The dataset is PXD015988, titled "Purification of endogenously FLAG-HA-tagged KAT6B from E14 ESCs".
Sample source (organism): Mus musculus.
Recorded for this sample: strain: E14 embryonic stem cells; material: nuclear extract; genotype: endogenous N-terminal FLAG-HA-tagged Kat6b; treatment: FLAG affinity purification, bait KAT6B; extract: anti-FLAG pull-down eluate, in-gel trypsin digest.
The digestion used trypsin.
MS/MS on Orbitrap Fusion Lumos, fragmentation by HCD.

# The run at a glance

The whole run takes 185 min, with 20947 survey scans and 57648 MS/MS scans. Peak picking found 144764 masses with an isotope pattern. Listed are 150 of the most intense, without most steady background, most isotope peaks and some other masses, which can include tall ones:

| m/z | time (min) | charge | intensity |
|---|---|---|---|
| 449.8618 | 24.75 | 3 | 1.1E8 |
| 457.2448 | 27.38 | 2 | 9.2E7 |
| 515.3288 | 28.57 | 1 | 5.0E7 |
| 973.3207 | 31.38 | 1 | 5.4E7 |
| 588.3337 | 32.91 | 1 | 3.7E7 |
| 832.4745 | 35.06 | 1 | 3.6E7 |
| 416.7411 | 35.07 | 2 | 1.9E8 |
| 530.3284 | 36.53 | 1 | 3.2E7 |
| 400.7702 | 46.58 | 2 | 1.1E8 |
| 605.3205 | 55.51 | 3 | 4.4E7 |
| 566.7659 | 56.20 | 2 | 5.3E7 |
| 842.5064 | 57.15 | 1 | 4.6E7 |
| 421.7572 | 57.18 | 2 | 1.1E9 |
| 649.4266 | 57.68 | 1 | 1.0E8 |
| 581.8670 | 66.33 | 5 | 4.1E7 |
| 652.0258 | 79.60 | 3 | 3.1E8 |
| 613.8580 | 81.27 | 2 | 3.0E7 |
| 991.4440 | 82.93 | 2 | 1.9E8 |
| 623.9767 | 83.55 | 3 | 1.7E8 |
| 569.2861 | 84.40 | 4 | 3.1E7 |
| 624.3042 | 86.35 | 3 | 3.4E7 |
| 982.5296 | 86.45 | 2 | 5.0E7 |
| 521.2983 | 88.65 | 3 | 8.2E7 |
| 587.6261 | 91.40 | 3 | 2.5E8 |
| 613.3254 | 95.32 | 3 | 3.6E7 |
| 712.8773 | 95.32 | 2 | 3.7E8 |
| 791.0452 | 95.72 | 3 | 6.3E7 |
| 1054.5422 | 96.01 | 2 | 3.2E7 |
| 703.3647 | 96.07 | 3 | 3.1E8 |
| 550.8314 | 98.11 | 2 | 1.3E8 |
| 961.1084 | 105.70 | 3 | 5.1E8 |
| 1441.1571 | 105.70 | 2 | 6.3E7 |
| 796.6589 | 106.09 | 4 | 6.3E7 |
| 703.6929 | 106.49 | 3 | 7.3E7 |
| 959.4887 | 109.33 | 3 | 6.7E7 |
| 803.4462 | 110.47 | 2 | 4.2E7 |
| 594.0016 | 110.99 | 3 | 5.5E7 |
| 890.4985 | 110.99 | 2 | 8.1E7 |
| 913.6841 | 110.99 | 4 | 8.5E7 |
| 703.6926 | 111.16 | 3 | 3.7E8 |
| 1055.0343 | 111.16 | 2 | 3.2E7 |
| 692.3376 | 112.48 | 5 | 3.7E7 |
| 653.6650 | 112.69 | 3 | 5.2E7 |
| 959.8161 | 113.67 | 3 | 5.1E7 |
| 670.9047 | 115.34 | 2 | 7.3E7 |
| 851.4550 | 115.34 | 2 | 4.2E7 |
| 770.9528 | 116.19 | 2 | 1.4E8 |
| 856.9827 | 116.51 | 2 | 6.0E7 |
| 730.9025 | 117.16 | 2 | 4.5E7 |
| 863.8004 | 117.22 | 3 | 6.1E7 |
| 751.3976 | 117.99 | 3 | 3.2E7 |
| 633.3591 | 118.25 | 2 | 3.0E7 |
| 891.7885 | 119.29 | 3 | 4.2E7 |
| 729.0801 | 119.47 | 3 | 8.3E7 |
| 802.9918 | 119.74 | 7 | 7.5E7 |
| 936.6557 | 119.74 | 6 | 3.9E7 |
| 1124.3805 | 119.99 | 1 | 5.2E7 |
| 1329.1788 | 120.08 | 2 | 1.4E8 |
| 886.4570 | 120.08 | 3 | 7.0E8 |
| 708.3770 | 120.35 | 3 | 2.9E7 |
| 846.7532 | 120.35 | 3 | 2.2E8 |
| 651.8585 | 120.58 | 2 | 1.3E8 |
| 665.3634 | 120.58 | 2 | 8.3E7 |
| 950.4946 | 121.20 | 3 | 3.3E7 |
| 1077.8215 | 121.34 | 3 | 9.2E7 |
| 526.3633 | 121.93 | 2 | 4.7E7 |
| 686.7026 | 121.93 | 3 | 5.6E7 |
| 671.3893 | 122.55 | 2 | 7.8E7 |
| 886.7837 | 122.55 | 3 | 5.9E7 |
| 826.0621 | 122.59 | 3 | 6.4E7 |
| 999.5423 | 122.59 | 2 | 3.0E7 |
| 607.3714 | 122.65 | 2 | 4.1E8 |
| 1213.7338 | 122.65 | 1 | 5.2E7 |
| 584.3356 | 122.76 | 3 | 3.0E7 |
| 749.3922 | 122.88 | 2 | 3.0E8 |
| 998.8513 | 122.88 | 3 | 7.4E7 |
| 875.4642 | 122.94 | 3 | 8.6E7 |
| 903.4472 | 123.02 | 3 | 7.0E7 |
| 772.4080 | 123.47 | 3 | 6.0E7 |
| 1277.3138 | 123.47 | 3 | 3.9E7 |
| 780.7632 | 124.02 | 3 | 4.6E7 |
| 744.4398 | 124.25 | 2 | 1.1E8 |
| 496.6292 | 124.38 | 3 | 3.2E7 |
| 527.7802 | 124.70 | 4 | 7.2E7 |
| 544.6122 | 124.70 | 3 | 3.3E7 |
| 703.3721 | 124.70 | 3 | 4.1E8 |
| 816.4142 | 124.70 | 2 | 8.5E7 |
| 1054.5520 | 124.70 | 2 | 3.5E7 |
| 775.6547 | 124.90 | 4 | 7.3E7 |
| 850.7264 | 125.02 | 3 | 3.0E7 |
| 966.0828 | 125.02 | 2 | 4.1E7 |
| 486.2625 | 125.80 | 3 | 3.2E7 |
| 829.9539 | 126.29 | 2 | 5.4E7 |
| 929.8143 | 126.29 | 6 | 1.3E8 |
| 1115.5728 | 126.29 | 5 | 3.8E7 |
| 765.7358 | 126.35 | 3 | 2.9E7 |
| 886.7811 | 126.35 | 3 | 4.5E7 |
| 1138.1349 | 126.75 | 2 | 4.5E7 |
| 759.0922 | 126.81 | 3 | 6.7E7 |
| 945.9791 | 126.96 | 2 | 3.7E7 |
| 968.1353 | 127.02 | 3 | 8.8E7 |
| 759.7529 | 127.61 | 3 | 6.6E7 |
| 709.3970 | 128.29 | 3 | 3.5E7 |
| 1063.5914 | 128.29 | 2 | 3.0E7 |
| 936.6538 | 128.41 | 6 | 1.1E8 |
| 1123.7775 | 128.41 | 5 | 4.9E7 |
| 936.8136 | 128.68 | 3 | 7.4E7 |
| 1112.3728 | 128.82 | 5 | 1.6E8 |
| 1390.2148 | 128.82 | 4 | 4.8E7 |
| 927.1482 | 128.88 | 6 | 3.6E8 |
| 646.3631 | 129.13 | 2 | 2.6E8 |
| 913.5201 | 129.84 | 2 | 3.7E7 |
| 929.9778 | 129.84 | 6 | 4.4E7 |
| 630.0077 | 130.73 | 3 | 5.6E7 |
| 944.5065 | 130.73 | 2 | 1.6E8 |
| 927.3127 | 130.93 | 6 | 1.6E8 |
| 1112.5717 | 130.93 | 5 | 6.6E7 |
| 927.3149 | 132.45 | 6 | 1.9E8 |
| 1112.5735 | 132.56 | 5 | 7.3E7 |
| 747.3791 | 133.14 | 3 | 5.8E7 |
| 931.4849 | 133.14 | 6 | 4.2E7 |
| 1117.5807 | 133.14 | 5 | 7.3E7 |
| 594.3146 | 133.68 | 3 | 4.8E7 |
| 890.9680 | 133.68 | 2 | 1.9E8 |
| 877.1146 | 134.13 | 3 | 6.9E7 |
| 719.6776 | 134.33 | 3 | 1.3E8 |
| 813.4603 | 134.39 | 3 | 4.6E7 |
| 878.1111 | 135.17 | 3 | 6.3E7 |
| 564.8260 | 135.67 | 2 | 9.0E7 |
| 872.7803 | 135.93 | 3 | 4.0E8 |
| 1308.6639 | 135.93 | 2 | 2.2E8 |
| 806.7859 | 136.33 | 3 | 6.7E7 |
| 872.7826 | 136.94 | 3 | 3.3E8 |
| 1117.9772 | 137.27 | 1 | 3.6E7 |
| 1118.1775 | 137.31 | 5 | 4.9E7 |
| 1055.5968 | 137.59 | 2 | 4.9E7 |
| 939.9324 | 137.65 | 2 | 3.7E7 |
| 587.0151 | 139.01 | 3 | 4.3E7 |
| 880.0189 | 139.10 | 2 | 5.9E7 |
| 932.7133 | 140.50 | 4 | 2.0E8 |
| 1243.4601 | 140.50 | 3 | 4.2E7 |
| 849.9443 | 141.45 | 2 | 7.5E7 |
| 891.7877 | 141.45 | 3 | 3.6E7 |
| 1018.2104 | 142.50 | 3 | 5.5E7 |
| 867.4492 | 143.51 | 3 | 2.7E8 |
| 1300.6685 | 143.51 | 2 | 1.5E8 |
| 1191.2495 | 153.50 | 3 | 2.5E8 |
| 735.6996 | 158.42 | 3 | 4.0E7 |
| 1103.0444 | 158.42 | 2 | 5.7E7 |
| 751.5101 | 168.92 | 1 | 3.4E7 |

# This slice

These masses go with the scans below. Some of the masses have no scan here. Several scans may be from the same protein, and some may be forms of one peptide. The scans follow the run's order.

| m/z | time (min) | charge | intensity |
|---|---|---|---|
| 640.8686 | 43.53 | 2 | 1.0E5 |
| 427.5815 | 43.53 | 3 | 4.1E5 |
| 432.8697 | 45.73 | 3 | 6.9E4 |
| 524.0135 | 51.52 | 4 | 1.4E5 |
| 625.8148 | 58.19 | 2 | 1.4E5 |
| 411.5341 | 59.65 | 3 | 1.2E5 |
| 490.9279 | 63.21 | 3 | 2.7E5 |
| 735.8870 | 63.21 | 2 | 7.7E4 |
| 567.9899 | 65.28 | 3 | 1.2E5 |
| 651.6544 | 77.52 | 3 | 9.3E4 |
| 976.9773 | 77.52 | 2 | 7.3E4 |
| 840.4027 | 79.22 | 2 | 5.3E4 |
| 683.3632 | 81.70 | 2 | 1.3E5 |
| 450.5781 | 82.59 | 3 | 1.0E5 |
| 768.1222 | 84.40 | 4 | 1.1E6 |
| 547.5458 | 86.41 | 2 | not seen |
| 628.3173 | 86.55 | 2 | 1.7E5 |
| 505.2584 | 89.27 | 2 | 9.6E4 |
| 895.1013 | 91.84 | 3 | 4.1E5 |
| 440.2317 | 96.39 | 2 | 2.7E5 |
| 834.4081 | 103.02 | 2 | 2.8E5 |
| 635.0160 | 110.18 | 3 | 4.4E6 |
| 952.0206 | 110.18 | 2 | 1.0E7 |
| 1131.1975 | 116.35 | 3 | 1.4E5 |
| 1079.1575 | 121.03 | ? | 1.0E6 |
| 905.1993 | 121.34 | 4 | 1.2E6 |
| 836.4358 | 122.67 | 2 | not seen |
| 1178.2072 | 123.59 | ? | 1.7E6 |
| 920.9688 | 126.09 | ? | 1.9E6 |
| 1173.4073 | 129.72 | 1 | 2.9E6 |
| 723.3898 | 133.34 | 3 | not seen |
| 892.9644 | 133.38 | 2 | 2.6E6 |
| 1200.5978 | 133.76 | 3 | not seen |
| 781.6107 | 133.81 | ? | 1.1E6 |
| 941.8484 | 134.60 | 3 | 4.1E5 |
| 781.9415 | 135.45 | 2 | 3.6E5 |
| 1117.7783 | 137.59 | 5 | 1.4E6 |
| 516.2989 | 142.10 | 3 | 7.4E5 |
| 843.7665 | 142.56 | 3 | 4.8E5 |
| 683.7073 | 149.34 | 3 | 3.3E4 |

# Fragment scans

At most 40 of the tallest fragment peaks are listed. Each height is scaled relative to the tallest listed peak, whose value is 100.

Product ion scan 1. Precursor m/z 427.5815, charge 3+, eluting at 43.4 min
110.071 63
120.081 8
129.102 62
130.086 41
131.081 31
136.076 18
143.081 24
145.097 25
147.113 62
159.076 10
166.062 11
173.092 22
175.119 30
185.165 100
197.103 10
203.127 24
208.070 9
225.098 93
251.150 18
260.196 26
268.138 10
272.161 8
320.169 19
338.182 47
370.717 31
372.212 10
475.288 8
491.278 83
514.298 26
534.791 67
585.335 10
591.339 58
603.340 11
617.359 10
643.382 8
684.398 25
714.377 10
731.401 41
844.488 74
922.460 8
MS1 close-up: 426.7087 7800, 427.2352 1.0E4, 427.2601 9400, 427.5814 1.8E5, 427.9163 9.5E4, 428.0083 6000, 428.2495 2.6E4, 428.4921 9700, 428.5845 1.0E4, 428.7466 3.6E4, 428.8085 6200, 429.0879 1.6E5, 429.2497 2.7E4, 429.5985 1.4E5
Interpretation: VLSHLQQNTLK, probability 0.99
From: Probable ATP-dependent RNA helicase DDX56 (Ddx56, Q9D0R4)
Annotation:
147.113: y1
260.196: y2
475.288: y4
603.340: y5
731.401: y6
844.488: y7
491.278: y8++
534.791: y9++
591.339: y10++
129.102: y1-H2O
130.086: y1-NH3
585.335: y5-H2O
714.377: y6-NH3
185.165: a2
197.103: int SH-CO
225.098: int SH
251.150: int HL
320.169: int LSH-H2O
338.182: int LSH
110.071: Imm-H

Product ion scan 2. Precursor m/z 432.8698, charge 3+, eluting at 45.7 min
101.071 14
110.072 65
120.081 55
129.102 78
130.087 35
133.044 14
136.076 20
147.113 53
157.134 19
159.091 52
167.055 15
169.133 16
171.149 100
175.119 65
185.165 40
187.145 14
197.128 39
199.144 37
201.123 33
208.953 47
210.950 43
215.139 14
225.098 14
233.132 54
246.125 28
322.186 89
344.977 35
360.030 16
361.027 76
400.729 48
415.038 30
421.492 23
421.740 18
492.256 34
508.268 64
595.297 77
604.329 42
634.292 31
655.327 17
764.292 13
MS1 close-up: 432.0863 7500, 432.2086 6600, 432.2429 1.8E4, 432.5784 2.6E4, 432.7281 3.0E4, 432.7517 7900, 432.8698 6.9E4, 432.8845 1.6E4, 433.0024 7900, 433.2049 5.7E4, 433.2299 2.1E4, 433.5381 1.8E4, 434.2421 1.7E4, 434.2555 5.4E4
Interpretation: TTHSSSTSWFR, probability 0.90
From: Microtubule-actin cross-linking factor 1, isoforms 1/2/3/4 (Macf1, Q9QXZ0)
Annotation:
175.119: y1
322.186: y2
508.268: y3
595.297: y4
246.125: y3-NH3++
110.072: Imm-H
120.081: Imm-F
159.091: Imm-W

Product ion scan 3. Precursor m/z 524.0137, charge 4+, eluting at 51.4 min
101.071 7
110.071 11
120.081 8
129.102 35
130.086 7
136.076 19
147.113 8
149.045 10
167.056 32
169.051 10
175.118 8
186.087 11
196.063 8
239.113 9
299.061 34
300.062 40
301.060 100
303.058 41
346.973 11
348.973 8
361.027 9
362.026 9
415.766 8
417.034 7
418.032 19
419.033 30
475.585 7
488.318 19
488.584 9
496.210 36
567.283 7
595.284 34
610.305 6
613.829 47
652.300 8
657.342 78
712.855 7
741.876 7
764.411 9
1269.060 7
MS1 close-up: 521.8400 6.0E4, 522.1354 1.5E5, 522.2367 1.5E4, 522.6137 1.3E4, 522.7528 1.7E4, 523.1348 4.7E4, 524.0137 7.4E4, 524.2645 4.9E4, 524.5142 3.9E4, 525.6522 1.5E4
Interpretation: THEAGVGQSGERPPSDLISR, probability 0.90
From: Integrator complex subunit 8 (Ints8, Q80V86)
Annotation:
175.118: y1
488.318: y4
613.829: y11++
657.342: y12++
239.113: b2
496.210: b5
595.284: b6
652.300: b7
712.855: y13-NH3++
567.283: a6
101.071: Imm-Q
110.071: Imm-H

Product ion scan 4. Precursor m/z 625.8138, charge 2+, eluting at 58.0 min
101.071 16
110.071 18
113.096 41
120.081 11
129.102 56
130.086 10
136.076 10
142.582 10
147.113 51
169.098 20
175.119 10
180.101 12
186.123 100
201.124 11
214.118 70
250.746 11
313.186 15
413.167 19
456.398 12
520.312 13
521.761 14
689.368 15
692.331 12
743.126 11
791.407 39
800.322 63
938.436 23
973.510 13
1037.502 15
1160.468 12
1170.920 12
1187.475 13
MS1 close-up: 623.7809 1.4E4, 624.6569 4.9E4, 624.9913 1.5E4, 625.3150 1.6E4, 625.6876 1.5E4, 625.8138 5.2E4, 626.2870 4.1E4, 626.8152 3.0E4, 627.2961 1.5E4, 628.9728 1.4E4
Interpretation: NVVM[Oxidation]VNC[Carbamidomethyl]GLTK, probability 0.99
From: G2/mitotic-specific cyclin-B1 (Ccnb1, P24860)
Annotation:
147.113: y1
692.331: y6
791.407: y7
938.436: y8
1037.502: y9
214.118: b2
313.186: b3
129.102: y1-H2O
130.086: y1-NH3
973.510: y9-CH4SO
186.123: a2

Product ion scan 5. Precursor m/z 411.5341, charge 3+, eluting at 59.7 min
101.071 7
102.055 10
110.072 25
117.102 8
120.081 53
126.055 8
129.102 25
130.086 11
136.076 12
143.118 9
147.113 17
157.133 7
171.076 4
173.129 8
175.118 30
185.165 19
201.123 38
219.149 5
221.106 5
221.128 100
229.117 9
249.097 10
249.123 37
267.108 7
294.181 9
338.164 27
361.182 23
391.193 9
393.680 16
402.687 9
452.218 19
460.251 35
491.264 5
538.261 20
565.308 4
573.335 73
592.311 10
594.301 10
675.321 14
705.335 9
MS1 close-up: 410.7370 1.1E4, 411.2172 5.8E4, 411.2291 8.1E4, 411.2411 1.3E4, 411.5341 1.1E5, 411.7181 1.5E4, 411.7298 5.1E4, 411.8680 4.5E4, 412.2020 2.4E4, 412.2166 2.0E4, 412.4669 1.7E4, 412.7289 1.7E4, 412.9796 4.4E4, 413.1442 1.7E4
Interpretation: ESLVEHFSER, probability 0.99
From: E3 ubiquitin-protein ligase SHPRH (Shprh, Q7TPQ3)
Annotation:
175.118: y1
391.193: y3
538.261: y4
675.321: y5
338.164: y5++
402.687: y6++
452.218: y7++
393.680: y6-H2O++
102.055: a1
110.072: Imm-H
120.081: Imm-F

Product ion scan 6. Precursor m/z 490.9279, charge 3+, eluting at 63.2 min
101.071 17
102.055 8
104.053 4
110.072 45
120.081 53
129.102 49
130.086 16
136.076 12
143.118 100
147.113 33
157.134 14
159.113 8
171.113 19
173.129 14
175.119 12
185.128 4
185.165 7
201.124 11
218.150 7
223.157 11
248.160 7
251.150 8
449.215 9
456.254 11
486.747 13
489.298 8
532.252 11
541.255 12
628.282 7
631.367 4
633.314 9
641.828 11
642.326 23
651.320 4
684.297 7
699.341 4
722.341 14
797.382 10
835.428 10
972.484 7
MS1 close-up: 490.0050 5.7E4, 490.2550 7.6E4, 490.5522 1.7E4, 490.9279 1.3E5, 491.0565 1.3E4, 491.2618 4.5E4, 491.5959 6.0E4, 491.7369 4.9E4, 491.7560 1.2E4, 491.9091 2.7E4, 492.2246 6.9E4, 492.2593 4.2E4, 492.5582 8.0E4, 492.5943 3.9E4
Interpretation: GLQTVHINENFAK, probability 0.99
From: SNW domain-containing protein 1 (Snw1, Q9CSN1)
Annotation:
147.113: y1
218.150: y2
722.341: y6
835.428: y7
972.484: y8
486.747: y8++
171.113: b2
129.102: y1-H2O
130.086: y1-NH3
201.124: y2-NH3
641.828: y11-H2O++
642.326: y11-NH3++
143.118: a2
223.157: int HI-CO
251.150: int HI
101.071: Imm-Q
102.055: Imm-E
110.072: Imm-H
120.081: Imm-F

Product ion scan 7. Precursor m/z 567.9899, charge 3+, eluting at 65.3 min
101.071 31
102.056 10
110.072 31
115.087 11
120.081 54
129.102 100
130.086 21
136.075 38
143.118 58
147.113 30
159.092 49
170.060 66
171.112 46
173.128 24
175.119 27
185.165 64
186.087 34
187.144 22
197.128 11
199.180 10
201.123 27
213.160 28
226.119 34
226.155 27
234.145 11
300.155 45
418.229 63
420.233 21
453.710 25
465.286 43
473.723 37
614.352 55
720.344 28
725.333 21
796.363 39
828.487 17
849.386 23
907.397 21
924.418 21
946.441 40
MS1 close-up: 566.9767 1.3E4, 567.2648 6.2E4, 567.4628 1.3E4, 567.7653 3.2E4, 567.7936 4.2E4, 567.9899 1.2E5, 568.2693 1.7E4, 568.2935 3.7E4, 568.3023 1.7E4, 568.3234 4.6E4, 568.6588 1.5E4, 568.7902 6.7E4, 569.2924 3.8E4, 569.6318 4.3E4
Interpretation: GLEVPKPAAPQPVPSSK, probability 0.90
From: Polycomb group RING finger protein 6 (Pcgf6, Q99NA9)
Annotation:
147.113: y1
234.145: y2
418.229: y4
614.352: y6
420.233: y8++
171.112: b2
300.155: b3
129.102: y1-H2O
130.086: y1-NH3
143.118: a2
101.071: Imm-Q
102.056: Imm-E

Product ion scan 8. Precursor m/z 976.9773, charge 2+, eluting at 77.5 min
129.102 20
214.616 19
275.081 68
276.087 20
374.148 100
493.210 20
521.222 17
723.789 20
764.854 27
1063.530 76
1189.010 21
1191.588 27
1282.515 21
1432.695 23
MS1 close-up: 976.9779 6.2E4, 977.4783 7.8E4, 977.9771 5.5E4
Interpretation: C[Carbamidomethyl]NVFLQQSPSGSSATTLR, probability 0.90
From: Microtubule-actin cross-linking factor 1, isoforms 1/2/3/4 (Macf1, Q9QXZ0)
Annotation:
1063.530: y11
1191.588: y12
275.081: b2
374.148: b3
521.222: b4

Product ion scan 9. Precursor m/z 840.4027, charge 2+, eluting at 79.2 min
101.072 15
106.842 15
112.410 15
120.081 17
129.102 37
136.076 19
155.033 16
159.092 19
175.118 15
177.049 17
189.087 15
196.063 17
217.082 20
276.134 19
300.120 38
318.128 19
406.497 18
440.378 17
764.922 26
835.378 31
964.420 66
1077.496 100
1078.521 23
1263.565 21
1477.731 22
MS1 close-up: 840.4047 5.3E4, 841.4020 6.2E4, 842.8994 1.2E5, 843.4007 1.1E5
Interpretation: SETVSVLEATEEETR, probability 0.90
From: E3 ubiquitin-protein ligase SHPRH (Shprh, Q7TPQ3)
Annotation:
175.118: y1
835.378: y7
964.420: y8
1077.496: y9
217.082: b2
318.128: b3
300.120: b3-H2O
189.087: a2

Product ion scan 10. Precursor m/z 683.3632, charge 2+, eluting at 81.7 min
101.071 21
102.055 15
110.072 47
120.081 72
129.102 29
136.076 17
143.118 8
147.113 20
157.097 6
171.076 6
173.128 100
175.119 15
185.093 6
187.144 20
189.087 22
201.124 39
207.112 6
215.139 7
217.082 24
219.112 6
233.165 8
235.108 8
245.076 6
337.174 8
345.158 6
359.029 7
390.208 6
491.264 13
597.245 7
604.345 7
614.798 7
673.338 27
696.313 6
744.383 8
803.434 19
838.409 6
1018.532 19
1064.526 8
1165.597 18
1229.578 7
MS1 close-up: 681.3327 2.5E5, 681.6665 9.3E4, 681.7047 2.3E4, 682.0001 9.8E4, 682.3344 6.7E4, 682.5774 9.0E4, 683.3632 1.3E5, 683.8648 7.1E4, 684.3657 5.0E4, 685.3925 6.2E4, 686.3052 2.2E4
Interpretation: TVFSQAQLC[Carbamidomethyl]ALK, probability 0.99
From: Homeobox protein NANOG (Nanog, Q80Z64)
Annotation:
147.113: y1
491.264: y4
604.345: y5
803.434: y7
1018.532: y9
1165.597: y10
201.124: b2
129.102: y1-H2O
173.128: a2
207.112: int FS-CO
235.108: int FS
345.158: int LC[Carbamidomethyl]A
101.071: Imm-Q
120.081: Imm-F

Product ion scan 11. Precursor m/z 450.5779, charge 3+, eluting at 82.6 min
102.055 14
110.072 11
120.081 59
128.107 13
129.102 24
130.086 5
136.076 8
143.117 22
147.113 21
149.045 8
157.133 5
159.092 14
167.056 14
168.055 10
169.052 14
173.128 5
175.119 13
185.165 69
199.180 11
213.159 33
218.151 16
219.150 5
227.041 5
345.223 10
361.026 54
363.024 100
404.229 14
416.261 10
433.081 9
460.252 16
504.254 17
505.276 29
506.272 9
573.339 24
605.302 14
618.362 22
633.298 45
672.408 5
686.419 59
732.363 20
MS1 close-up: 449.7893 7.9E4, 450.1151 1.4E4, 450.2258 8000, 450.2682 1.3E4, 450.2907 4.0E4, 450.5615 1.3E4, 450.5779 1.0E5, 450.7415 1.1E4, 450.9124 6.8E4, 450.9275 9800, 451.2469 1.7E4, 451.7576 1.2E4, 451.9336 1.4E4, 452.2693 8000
Interpretation: ARFEEVLTWAK, probability 0.99
From: Microtubule-actin cross-linking factor 1, isoforms 1/2/3/4 (Macf1, Q9QXZ0)
Annotation:
147.113: y1
218.151: y2
404.229: y3
505.276: y4
618.362: y5
504.254: b4
633.298: b5
732.363: b6
129.102: y1-H2O
130.086: y1-NH3
605.302: a5
102.055: Imm-E
120.081: Imm-F
159.092: Imm-W

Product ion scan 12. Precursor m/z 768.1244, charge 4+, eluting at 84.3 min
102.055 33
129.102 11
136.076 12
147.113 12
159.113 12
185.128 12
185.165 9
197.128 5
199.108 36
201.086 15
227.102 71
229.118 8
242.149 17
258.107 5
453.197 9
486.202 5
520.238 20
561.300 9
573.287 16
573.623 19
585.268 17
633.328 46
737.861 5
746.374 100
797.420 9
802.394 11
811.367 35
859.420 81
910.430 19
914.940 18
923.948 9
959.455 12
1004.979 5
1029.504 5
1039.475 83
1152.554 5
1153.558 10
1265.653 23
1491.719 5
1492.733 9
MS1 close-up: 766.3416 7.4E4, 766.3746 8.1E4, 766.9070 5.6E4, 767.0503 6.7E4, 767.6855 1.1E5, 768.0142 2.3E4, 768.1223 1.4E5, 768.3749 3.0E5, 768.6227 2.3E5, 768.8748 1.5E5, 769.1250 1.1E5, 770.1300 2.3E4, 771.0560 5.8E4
Interpretation: VPVC[Carbamidomethyl]EPEVELAEPEPEPELEHVREEK, probability 0.95
From: G2/mitotic-specific cyclin-B1 (Ccnb1, P24860)
Annotation:
147.113: y1
561.300: y4
797.420: y6
1265.653: y10
633.328: y10++
1491.719: y12
746.374: y12++
859.420: y14++
573.287: y14+++
923.948: y15++
959.455: y16++
197.128: b2
585.268: b5
811.367: b7
910.430: b8
1039.475: b9
1152.554: b10
129.102: y1-H2O
737.861: y12-NH3++
802.394: y13-NH3++
914.940: y15-H2O++
185.128: int LA
199.108: int EP-CO
201.086: int AE
227.102: int EP
229.118: int EV
453.197: int EPEP
486.202: int PVC[Carbamidomethyl]E
102.055: Imm-E
573.623: y14+++ isotope
1492.733: y12 isotope

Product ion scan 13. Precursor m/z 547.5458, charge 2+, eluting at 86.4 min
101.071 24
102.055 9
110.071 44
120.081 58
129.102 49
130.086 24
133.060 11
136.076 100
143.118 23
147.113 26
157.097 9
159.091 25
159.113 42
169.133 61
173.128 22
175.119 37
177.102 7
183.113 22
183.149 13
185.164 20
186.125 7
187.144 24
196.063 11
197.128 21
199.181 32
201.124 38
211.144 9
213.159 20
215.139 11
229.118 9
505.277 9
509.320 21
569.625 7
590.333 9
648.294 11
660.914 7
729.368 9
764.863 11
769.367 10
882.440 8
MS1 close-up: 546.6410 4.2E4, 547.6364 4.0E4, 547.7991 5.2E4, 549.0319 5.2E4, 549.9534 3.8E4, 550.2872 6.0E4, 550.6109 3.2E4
Interpretation: no reliable match

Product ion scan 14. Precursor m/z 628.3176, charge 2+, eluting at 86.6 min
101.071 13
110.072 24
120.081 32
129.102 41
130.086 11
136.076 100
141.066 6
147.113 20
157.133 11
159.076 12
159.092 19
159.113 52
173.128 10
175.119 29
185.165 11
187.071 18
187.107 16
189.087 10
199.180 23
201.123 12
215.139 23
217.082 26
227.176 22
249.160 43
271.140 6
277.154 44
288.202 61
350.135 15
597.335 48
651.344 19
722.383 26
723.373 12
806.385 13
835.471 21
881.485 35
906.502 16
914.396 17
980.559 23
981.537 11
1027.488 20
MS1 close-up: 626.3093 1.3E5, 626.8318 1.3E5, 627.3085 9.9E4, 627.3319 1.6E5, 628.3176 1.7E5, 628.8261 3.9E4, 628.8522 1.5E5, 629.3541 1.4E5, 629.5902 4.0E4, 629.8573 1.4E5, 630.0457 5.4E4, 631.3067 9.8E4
Interpretation: GEYALAAELYR, probability 0.99
From: E3 ubiquitin-protein ligase SHPRH (Shprh, Q7TPQ3)
Annotation:
175.119: y1
651.344: y5
722.383: y6
835.471: y7
906.502: y8
187.071: b2
350.135: b3
159.076: a2
136.076: Imm-Y

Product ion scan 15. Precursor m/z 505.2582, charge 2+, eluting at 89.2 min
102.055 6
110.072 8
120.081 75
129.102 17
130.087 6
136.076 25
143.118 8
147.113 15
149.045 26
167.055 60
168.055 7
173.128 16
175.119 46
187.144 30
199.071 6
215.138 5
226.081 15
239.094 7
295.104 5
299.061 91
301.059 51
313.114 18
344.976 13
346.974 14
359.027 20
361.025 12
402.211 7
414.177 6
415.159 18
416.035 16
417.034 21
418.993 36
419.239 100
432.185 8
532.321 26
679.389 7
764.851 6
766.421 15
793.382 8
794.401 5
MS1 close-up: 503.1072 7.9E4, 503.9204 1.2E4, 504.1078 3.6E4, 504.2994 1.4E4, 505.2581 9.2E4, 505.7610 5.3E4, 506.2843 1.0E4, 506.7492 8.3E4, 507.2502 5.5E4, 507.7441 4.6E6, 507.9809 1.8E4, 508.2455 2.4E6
Interpretation: ENSFLPFR, probability 0.99
From: Dual specificity protein kinase CLK1 (Clk1, P22518)
Annotation:
175.119: y1
419.239: y3
532.321: y4
679.389: y5
766.421: y6
402.211: y3-NH3
226.081: b2-H2O
313.114: b3-H2O
102.055: a1
120.081: Imm-F

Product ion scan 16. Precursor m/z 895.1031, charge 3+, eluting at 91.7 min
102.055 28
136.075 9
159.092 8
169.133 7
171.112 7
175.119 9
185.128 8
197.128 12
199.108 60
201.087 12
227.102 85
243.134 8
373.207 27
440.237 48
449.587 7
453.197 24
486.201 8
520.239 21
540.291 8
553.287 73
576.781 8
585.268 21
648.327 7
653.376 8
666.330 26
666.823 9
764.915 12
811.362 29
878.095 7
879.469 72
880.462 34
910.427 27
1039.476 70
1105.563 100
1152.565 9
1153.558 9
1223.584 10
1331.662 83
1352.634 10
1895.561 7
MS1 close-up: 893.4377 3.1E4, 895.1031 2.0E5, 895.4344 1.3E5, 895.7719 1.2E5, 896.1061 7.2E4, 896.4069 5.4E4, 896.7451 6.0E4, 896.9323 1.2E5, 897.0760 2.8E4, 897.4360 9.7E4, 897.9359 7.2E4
Relative to scan 12, the neutral mass is about 386.18 Da lighter. Shared peaks include scan 12's b2, b5, b7, b8, b9 and b10. Moved by the same mass, divided by the ion's charge: that scan's y4 to 175.119 (y1 here), y10 to 879.469 (y7 here), y10++ to 440.237 (y7++ here), y12++ to 553.287 (y9++ here), y14++ to 666.330 (y11++ here).
Interpretation: VPVC[Carbamidomethyl]EPEVELAEPEPEPELEHVR, probability 0.85; else PVVC[Carbamidomethyl]EPEVELAEPEPEPELEHVR, probability 0.10
The peaks leave doubt about the order of one residue pair.
From: G2/mitotic-specific cyclin-B1 (Ccnb1, P24860)
Annotation, assuming the first:
175.119: y1
540.291: y4
653.376: y5
879.469: y7
440.237: y7++
1105.563: y9
553.287: y9++
1331.662: y11
666.330: y11++
197.128: b2
585.268: b5
811.362: b7
910.427: b8
1039.476: b9
1152.565: b10
1223.584: b11
1352.634: b12
169.133: a2
185.128: int LA
199.108: int EP-CO
201.087: int AE
227.102: int EP
243.134: int EL
453.197: int EPEP
486.201: int PVC[Carbamidomethyl]E
102.055: Imm-E

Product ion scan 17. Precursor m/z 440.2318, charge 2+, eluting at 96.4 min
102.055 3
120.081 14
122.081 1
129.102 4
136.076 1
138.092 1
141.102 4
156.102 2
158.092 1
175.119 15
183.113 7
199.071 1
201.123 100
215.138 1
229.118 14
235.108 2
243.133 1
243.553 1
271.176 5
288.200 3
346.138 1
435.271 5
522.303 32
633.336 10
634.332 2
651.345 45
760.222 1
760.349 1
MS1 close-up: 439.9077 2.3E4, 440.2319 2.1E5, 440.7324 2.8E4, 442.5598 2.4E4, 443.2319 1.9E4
Interpretation: DLESFLR, probability 0.99
From: Microtubule-actin cross-linking factor 1, isoforms 1/2/3/4 (Macf1, Q9QXZ0)
Annotation:
175.119: y1
288.200: y2
435.271: y3
522.303: y4
651.345: y5
229.118: b2
158.092: y1-NH3
271.176: y2-NH3
633.336: y5-H2O
201.123: a2
215.138: int LE-CO
235.108: int SF
243.133: int LE
102.055: Imm-E
120.081: Imm-F

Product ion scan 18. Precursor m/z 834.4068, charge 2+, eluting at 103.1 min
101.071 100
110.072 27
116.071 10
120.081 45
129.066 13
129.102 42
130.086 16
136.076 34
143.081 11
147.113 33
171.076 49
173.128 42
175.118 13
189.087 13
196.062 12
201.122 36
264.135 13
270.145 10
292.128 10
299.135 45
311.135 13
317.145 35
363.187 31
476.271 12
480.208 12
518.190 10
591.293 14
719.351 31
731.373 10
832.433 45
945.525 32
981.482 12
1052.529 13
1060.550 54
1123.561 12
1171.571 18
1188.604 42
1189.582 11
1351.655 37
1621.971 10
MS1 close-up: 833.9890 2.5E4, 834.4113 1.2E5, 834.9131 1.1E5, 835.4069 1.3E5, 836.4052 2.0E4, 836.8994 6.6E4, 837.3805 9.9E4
Interpretation: STQYQDLLQDLSEK, probability 0.99
From: Microtubule-actin cross-linking factor 1, isoforms 1/2/3/4 (Macf1, Q9QXZ0)
Annotation:
147.113: y1
363.187: y3
476.271: y4
591.293: y5
719.351: y6
832.433: y7
945.525: y8
1060.550: y9
1188.604: y10
1351.655: y11
189.087: b2
317.145: b3
480.208: b4
129.102: y1-H2O
130.086: y1-NH3
1171.571: y10-NH3
171.076: b2-H2O
299.135: b3-H2O
173.128: int LS-CO
201.122: int LS
264.135: int QY-CO
292.128: int QY
101.071: Imm-Q
136.076: Imm-Y

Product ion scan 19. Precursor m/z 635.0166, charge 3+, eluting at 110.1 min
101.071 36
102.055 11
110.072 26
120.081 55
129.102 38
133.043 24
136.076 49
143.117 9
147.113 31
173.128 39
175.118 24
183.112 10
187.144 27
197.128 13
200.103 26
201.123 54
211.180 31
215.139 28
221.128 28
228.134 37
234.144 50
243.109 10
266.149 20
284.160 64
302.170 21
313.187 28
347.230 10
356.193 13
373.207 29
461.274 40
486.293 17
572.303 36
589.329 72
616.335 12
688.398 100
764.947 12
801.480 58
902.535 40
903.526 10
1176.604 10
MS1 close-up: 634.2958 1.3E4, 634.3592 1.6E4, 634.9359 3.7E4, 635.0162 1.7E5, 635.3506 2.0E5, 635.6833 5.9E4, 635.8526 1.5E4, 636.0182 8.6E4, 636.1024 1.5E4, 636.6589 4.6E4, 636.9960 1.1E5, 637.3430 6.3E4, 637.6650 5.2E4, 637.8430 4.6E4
Interpretation: ISTLAQLNC[Carbamidomethyl]TLVQNLSK, probability 0.99
From: G2/mitotic-specific cyclin-B1 (Ccnb1, P24860)
Annotation:
147.113: y1
234.144: y2
347.230: y3
461.274: y4
589.329: y5
688.398: y6
801.480: y7
902.535: y8
1176.604: y10
201.123: b2
302.170: b3
486.293: b5
129.102: y1-H2O
572.303: y5-NH3
183.112: b2-H2O
284.160: b3-H2O
173.128: a2
187.144: int TL-CO
197.128: int TL-H2O
200.103: int AQ
215.139: int TL
228.134: int LN
243.109: int QN
313.187: int LAQ
356.193: int QLN
373.207: int STLA
101.071: Imm-Q
133.043: Imm-C(cam)

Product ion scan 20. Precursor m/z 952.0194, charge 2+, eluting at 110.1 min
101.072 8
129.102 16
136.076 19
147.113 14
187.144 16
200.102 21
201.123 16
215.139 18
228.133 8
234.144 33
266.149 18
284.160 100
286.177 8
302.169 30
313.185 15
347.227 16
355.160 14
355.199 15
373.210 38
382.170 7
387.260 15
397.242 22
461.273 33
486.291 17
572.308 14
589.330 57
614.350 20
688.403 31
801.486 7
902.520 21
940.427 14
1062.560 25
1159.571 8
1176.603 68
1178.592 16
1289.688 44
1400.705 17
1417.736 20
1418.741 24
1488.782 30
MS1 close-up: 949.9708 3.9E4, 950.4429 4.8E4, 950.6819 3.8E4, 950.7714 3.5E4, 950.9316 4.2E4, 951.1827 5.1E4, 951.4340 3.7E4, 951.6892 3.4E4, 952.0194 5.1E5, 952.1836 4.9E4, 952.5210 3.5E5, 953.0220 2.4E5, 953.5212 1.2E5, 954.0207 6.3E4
Same neutral mass as scan 19, at another charge and at about the same time. Shared peaks include that scan's y1, y2, y3, y4, y5, y6, y7 and y10.
Interpretation: ISTLAQLNC[Carbamidomethyl]TLVQNLSK, probability 0.99
From: G2/mitotic-specific cyclin-B1 (Ccnb1, P24860)
Annotation:
147.113: y1
234.144: y2
347.227: y3
461.273: y4
589.330: y5
688.403: y6
801.486: y7
1062.560: y9
1176.603: y10
1289.688: y11
1417.736: y12
1488.782: y13
201.123: b2
302.169: b3
486.291: b5
614.350: b6
129.102: y1-H2O
572.308: y5-NH3
1159.571: y10-NH3
284.160: b3-H2O
397.242: b4-H2O
187.144: int TL-CO
200.102: int AQ
215.139: int TL
228.133: int LN
286.177: int TLA
313.185: int LAQ
373.210: int STLA
101.072: Imm-Q
1418.741: y12 isotope

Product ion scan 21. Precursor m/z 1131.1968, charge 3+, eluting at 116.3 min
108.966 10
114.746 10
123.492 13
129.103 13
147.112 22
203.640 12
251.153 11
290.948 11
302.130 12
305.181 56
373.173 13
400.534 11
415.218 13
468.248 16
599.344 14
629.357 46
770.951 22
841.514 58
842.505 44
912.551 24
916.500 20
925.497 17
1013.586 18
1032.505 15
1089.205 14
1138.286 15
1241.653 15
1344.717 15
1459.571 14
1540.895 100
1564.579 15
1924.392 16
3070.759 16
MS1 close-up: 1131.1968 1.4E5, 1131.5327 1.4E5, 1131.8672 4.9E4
Interpretation: ATAELIWLNGKEEEELAC[Carbamidomethyl]DWSDSNPNISAK via the M+1 peak, probability 0.50; else ATAELIWLN[Deamidated]GKEEEELAC[Carbamidomethyl]DWSDSNPNISAK, probability 0.05; else none of these, probability 0.45
The 1 Da shift has two readings: isotope or deamidation.
From: Microtubule-actin cross-linking factor 1, isoforms 1/2/3/4 (Macf1, Q9QXZ0), if the peptide is right
Annotation, assuming the first:
147.112: y1
305.181: y3
629.357: y6
1032.505: y10
373.173: b4
599.344: b6
129.103: y1-H2O
468.248: b5-H2O
415.218: int TAEL

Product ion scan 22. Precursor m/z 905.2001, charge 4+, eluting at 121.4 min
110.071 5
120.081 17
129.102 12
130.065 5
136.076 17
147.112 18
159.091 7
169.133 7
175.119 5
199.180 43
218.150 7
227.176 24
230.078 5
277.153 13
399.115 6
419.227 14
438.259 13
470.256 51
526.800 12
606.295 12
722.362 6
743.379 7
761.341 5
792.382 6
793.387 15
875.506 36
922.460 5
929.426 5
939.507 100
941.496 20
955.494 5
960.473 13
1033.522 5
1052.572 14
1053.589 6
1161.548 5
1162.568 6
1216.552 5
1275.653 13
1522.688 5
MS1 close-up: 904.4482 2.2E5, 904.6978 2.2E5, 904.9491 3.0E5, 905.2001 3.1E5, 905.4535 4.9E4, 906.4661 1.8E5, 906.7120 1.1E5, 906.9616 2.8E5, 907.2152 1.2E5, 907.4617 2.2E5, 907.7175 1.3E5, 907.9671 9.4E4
Interpretation: ILDNGEWTPTLQHYLSYSEDSLLPVM[Oxidation]QHLAK via the M+3 peak, probability 0.70; else ILDN[Deamidated]GEWTPTLQHYLSYSEDSLLPVM[Oxidation]QHLAK via the M+2 peak, probability 0.15; else none of these, probability 0.15
The 1 Da shift has two readings: isotope or deamidation.
From: G2/mitotic-specific cyclin-B1 (Ccnb1, P24860)
Annotation, assuming the first:
147.112: y1
218.150: y2
743.379: y6
939.507: y8
470.256: y8++
1052.572: y9
526.800: y9++
792.382: y20+++
227.176: b2
929.426: b8
129.102: y1-H2O
875.506: y8-CH4SO
438.259: y8-CH4SO++
1216.552: b21-H2O++
199.180: a2
230.078: int DN
277.153: int YL
722.362: int PVM[Oxidation]QHL
110.071: Imm-H
136.076: Imm-Y
159.091: Imm-W

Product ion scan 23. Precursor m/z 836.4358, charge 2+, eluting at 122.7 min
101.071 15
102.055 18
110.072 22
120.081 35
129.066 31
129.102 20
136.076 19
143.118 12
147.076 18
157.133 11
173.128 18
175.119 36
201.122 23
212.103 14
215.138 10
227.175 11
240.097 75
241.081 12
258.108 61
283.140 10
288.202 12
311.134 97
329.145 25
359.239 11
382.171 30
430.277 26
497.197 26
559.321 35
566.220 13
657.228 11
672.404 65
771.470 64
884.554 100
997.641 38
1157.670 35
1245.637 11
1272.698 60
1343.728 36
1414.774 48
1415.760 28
Interpretation: EQAADC[Carbamidomethyl]ILVLEAALR, probability 0.99
From: Integrator complex subunit 8 (Ints8, Q80V86)
Annotation:
175.119: y1
288.202: y2
359.239: y3
430.277: y4
559.321: y5
672.404: y6
771.470: y7
884.554: y8
997.641: y9
1157.670: y10
1272.698: y11
1343.728: y12
1414.774: y13
258.108: b2
329.145: b3
240.097: b2-H2O
241.081: b2-NH3
311.134: b3-H2O
382.171: b4-H2O
497.197: b5-H2O
657.228: b6-H2O
102.055: a1
227.175: int IL
101.071: Imm-Q

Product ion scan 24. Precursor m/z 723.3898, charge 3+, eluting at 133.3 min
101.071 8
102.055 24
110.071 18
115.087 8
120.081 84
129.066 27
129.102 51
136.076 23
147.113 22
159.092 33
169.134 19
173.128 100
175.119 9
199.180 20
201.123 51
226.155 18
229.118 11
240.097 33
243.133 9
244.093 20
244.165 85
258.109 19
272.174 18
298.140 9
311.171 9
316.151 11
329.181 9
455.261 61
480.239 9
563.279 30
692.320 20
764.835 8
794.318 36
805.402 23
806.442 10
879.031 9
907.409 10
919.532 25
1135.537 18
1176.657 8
Interpretation: KPPLLPC[Carbamidomethyl]LLGSWIEGFDPK via the M+1 peak, probability 0.90
From: Terminal uridylyltransferase 4 (Tut4, B2RX14)
Annotation:
147.113: y1
244.165: y2
563.279: y5
692.320: y6
805.402: y7
1135.537: y10
226.155: b2
806.442: b7
919.532: b8
1176.657: b11
129.102: y1-H2O
102.055: Imm-E
120.081: Imm-F
159.092: Imm-W

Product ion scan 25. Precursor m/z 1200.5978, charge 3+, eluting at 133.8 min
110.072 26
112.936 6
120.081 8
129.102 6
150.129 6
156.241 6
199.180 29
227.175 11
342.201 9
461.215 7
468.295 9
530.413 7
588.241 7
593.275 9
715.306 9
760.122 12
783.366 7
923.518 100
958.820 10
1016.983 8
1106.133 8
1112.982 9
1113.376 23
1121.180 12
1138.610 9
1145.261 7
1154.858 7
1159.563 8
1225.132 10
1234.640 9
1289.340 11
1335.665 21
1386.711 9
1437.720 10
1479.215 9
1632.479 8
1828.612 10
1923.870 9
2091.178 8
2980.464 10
Interpretation: ILDN[Deamidated]GEWTPTLQHYLSYSEDSLLPVMQHLAK, probability 0.30; else ILDNGEWTPTLQHYLSYSEDSLLPVMQHLAK via the M+1 peak, probability 0.30; else none of these, probability 0.40
The 1 Da shift has two readings: isotope or deamidation.
From: G2/mitotic-specific cyclin-B1 (Ccnb1, P24860), if the peptide is right
Annotation, assuming the first:
468.295: y4
923.518: y8
1335.665: y23++
227.175: b2
342.201: b3
1016.983: b17++
129.102: y1-H2O
199.180: a2
110.072: Imm-H

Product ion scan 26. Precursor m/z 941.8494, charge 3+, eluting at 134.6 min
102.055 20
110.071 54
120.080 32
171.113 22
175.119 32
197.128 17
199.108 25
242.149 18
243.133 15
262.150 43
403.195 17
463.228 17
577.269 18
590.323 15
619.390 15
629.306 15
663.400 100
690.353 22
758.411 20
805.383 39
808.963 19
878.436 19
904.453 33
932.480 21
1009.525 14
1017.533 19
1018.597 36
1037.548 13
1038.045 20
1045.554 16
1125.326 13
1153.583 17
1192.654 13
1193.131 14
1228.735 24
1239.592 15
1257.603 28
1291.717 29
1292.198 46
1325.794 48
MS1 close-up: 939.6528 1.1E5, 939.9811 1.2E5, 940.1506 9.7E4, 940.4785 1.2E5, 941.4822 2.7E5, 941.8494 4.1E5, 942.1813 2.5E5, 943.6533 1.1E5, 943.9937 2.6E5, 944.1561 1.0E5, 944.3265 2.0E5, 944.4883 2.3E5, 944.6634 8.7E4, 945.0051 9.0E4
Interpretation: AGIPTSSVFALHSTEPPISAQLLAFLR, probability 0.90
From: Actin-histidine N-methyltransferase (Setd3, Q91WC0)
Annotation:
175.119: y1
619.390: y5
1018.597: y9
1228.735: y11
1325.794: y12
663.400: y12++
1192.654: y22++
242.149: b3
171.113: int GI
199.108: int PT
102.055: Imm-E
110.071: Imm-H
120.080: Imm-F

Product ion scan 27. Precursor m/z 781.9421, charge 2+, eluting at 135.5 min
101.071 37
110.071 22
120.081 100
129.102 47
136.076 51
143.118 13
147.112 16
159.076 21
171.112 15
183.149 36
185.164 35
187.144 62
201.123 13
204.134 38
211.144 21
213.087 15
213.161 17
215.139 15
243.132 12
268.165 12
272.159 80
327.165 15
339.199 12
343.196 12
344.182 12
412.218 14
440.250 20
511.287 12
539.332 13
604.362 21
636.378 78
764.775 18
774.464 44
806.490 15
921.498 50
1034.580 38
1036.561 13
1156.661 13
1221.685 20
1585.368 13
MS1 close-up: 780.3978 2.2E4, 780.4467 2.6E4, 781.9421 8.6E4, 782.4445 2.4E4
Interpretation: SALASVIM[Oxidation]GLSTVLGK, probability 0.99
From: Serine/threonine-protein phosphatase 2A 65 kDa regulatory subunit A beta isoform (Ppp2r1b, Q7TNP2)
Annotation:
147.112: y1
204.134: y2
604.362: y6
774.464: y8
921.498: y9
1034.580: y10
159.076: b2
272.159: b3
343.196: b4
129.102: y1-H2O
412.218: b5-H2O
511.287: b6-H2O

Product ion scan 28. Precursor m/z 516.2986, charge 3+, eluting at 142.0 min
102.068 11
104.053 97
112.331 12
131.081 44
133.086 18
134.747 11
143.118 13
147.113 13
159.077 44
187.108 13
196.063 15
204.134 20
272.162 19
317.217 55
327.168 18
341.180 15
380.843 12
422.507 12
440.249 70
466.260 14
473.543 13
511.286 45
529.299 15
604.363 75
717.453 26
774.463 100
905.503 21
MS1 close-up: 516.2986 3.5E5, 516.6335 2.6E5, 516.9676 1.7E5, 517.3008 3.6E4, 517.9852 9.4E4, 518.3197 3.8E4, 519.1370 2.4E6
Relative to scan 27, the neutral mass is about 16.00 Da lighter. Shared peaks include scan 27's b2, b3, y1, y2, y6 and y8. Shifted by that mass: scan 27's y9 to 905.503.
Interpretation: SALASVIMGLSTVLGK, probability 0.99
From: Serine/threonine-protein phosphatase 2A 65 kDa regulatory subunit A beta isoform (Ppp2r1b, Q7TNP2)
Annotation:
147.113: y1
204.134: y2
317.217: y3
604.363: y6
717.453: y7
774.463: y8
905.503: y9
159.077: b2
272.162: b3
529.299: b6
187.108: y2-NH3
511.286: b6-H2O
131.081: a2
104.053: Imm-M

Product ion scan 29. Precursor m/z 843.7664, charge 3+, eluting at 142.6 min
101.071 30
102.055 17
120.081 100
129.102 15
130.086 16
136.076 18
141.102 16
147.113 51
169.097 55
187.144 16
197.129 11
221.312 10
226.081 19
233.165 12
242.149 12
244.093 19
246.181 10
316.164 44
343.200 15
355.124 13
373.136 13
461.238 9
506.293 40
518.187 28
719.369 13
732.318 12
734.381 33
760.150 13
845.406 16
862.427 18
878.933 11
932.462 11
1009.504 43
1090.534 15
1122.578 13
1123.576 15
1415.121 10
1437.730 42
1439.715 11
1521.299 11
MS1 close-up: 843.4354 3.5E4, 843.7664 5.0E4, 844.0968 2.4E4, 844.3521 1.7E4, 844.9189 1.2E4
Interpretation: ENEYLTLQVPAFLFQNNPYVK via the M+2 peak, probability 0.99
From: Integrator complex subunit 8 (Ints8, Q80V86)
Annotation:
147.113: y1
246.181: y2
506.293: y4
734.381: y6
862.427: y7
1009.504: y8
1122.578: y9
1437.730: y12
719.369: y12++
244.093: b2
373.136: b3
1090.534: b9
129.102: y1-H2O
130.086: y1-NH3
226.081: b2-H2O
355.124: b3-H2O
518.187: b4-H2O
732.318: b6-H2O
845.406: b7-H2O
102.055: a1
141.102: int PA-CO
169.097: int PA
197.129: int VP
242.149: int LQ
316.164: int PAF
101.071: Imm-Q
120.081: Imm-F
136.076: Imm-Y
1123.576: y9 isotope

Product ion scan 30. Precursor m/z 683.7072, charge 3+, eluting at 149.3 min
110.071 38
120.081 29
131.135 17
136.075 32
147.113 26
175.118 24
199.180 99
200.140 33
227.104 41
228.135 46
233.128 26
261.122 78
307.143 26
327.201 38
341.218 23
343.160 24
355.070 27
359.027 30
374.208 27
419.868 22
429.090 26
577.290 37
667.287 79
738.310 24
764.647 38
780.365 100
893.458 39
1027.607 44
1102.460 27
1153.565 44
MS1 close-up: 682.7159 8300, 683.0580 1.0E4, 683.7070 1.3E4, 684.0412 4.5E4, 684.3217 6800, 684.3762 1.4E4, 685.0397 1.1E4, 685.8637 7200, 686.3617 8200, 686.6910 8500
Interpretation: LINLVELTPYILC[Carbamidomethyl]SIC[Carbamidomethyl]K, probability 0.90
From: Polycomb group RING finger protein 6 (Pcgf6, Q99NA9)
Annotation:
147.113: y1
307.143: y2
667.287: y5
780.365: y6
893.458: y7
1153.565: y9
577.290: y9++
341.218: b3
199.180: a2
200.140: int IN-CO
228.135: int IN
233.128: int PY-CO
261.122: int PY
327.201: int NLV
374.208: int PYI
136.075: Imm-Y

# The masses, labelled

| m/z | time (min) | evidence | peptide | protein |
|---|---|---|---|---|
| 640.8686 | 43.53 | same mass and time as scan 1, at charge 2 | VLSHLQQNTLK | Ddx56 |
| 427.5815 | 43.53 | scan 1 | VLSHLQQNTLK | Ddx56 |
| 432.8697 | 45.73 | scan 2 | TTHSSSTSWFR | Macf1 |
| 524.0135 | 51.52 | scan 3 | THEAGVGQSGERPPSDLISR | Ints8 |
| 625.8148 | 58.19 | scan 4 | NVVM[Oxidation]VNC[Carbamidomethyl]GLTK | Ccnb1 |
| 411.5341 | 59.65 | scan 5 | ESLVEHFSER | Shprh |
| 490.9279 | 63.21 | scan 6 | GLQTVHINENFAK | Snw1 |
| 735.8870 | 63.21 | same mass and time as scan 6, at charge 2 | GLQTVHINENFAK | Snw1 |
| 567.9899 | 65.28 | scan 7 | GLEVPKPAAPQPVPSSK | Pcgf6 |
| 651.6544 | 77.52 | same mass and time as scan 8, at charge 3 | C[Carbamidomethyl]NVFLQQSPSGSSATTLR | Macf1 |
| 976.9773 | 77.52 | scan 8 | C[Carbamidomethyl]NVFLQQSPSGSSATTLR | Macf1 |
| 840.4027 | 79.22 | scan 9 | SETVSVLEATEEETR | Shprh |
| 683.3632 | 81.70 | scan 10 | TVFSQAQLC[Carbamidomethyl]ALK | Nanog |
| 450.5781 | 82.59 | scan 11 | ARFEEVLTWAK | Macf1 |
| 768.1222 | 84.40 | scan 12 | VPVC[Carbamidomethyl]EPEVELAEPEPEPELEHVREEK | Ccnb1 |
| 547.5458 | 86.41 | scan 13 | unlabelled | - |
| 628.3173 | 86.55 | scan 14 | GEYALAAELYR | Shprh |
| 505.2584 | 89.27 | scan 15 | ENSFLPFR | Clk1 |
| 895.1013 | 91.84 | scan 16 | VPVC[Carbamidomethyl]EPEVELAEPEPEPELEHVR | Ccnb1 |
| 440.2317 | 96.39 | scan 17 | DLESFLR | Macf1 |
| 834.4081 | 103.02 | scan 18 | STQYQDLLQDLSEK | Macf1 |
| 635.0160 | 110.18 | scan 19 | ISTLAQLNC[Carbamidomethyl]TLVQNLSK | Ccnb1 |
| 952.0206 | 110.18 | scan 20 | ISTLAQLNC[Carbamidomethyl]TLVQNLSK | Ccnb1 |
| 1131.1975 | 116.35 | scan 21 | ATAELIWLNGKEEEELAC[Carbamidomethyl]DWSDSNPNISAK via the M+1 peak (uncertain) | Macf1, if the peptide is right |
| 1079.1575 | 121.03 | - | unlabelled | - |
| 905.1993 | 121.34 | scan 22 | ILDNGEWTPTLQHYLSYSEDSLLPVM[Oxidation]QHLAK via the M+3 peak (uncertain) | Ccnb1 |
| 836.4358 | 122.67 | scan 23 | EQAADC[Carbamidomethyl]ILVLEAALR | Ints8 |
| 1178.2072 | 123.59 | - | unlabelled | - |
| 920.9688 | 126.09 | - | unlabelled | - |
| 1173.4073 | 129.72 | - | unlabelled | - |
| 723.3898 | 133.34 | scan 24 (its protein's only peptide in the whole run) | KPPLLPC[Carbamidomethyl]LLGSWIEGFDPK via the M+1 peak | Tut4 (rests on one peptide) |
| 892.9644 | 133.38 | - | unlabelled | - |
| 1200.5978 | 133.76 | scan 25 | ILDN[Deamidated]GEWTPTLQHYLSYSEDSLLPVMQHLAK (only a guess) | Ccnb1, if the peptide is right |
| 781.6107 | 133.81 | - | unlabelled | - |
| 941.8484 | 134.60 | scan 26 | AGIPTSSVFALHSTEPPISAQLLAFLR | Setd3 |
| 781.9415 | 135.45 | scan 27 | SALASVIM[Oxidation]GLSTVLGK | Ppp2r1b |
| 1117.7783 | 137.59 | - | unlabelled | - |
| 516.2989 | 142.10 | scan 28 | SALASVIMGLSTVLGK | Ppp2r1b |
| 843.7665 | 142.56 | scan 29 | ENEYLTLQVPAFLFQNNPYVK via the M+2 peak | Ints8 |
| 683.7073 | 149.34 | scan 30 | LINLVELTPYILC[Carbamidomethyl]SIC[Carbamidomethyl]K | Pcgf6 |

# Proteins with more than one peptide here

- Scans 2, 8, 11, 17 and 18: 5 peptides of Microtubule-actin cross-linking factor 1, isoforms 1/2/3/4 (Macf1, Q9QXZ0). These scans cover residues 556-566, 797-803, 1115-1132, 4649-4662 and 6813-6823 of its 7354 residues. Scan 21 may belong here too.
- Scans 3, 23 and 29: 3 peptides of Integrator complex subunit 8 (Ints8, Q80V86). These scans cover residues 193-207, 622-641 and 672-692 of its 995 residues.
- Scans 4, 12, 16, 19, 20 and 22: 5 peptides of G2/mitotic-specific cyclin-B1 (Ccnb1, P24860). These scans cover residues 86-111, 352-393 and 409-425 of its 430 residues. Scan 25 may belong here too.
- Scans 5, 9 and 14: 3 peptides of E3 ubiquitin-protein ligase SHPRH (Shprh, Q7TPQ3). These scans cover residues 72-86, 119-128 and 1029-1039 of its 1674 residues.
- Scans 7 and 30: 2 peptides of Polycomb group RING finger protein 6 (Pcgf6, Q99NA9). These scans cover residues 125-141 and 221-237 of its 353 residues.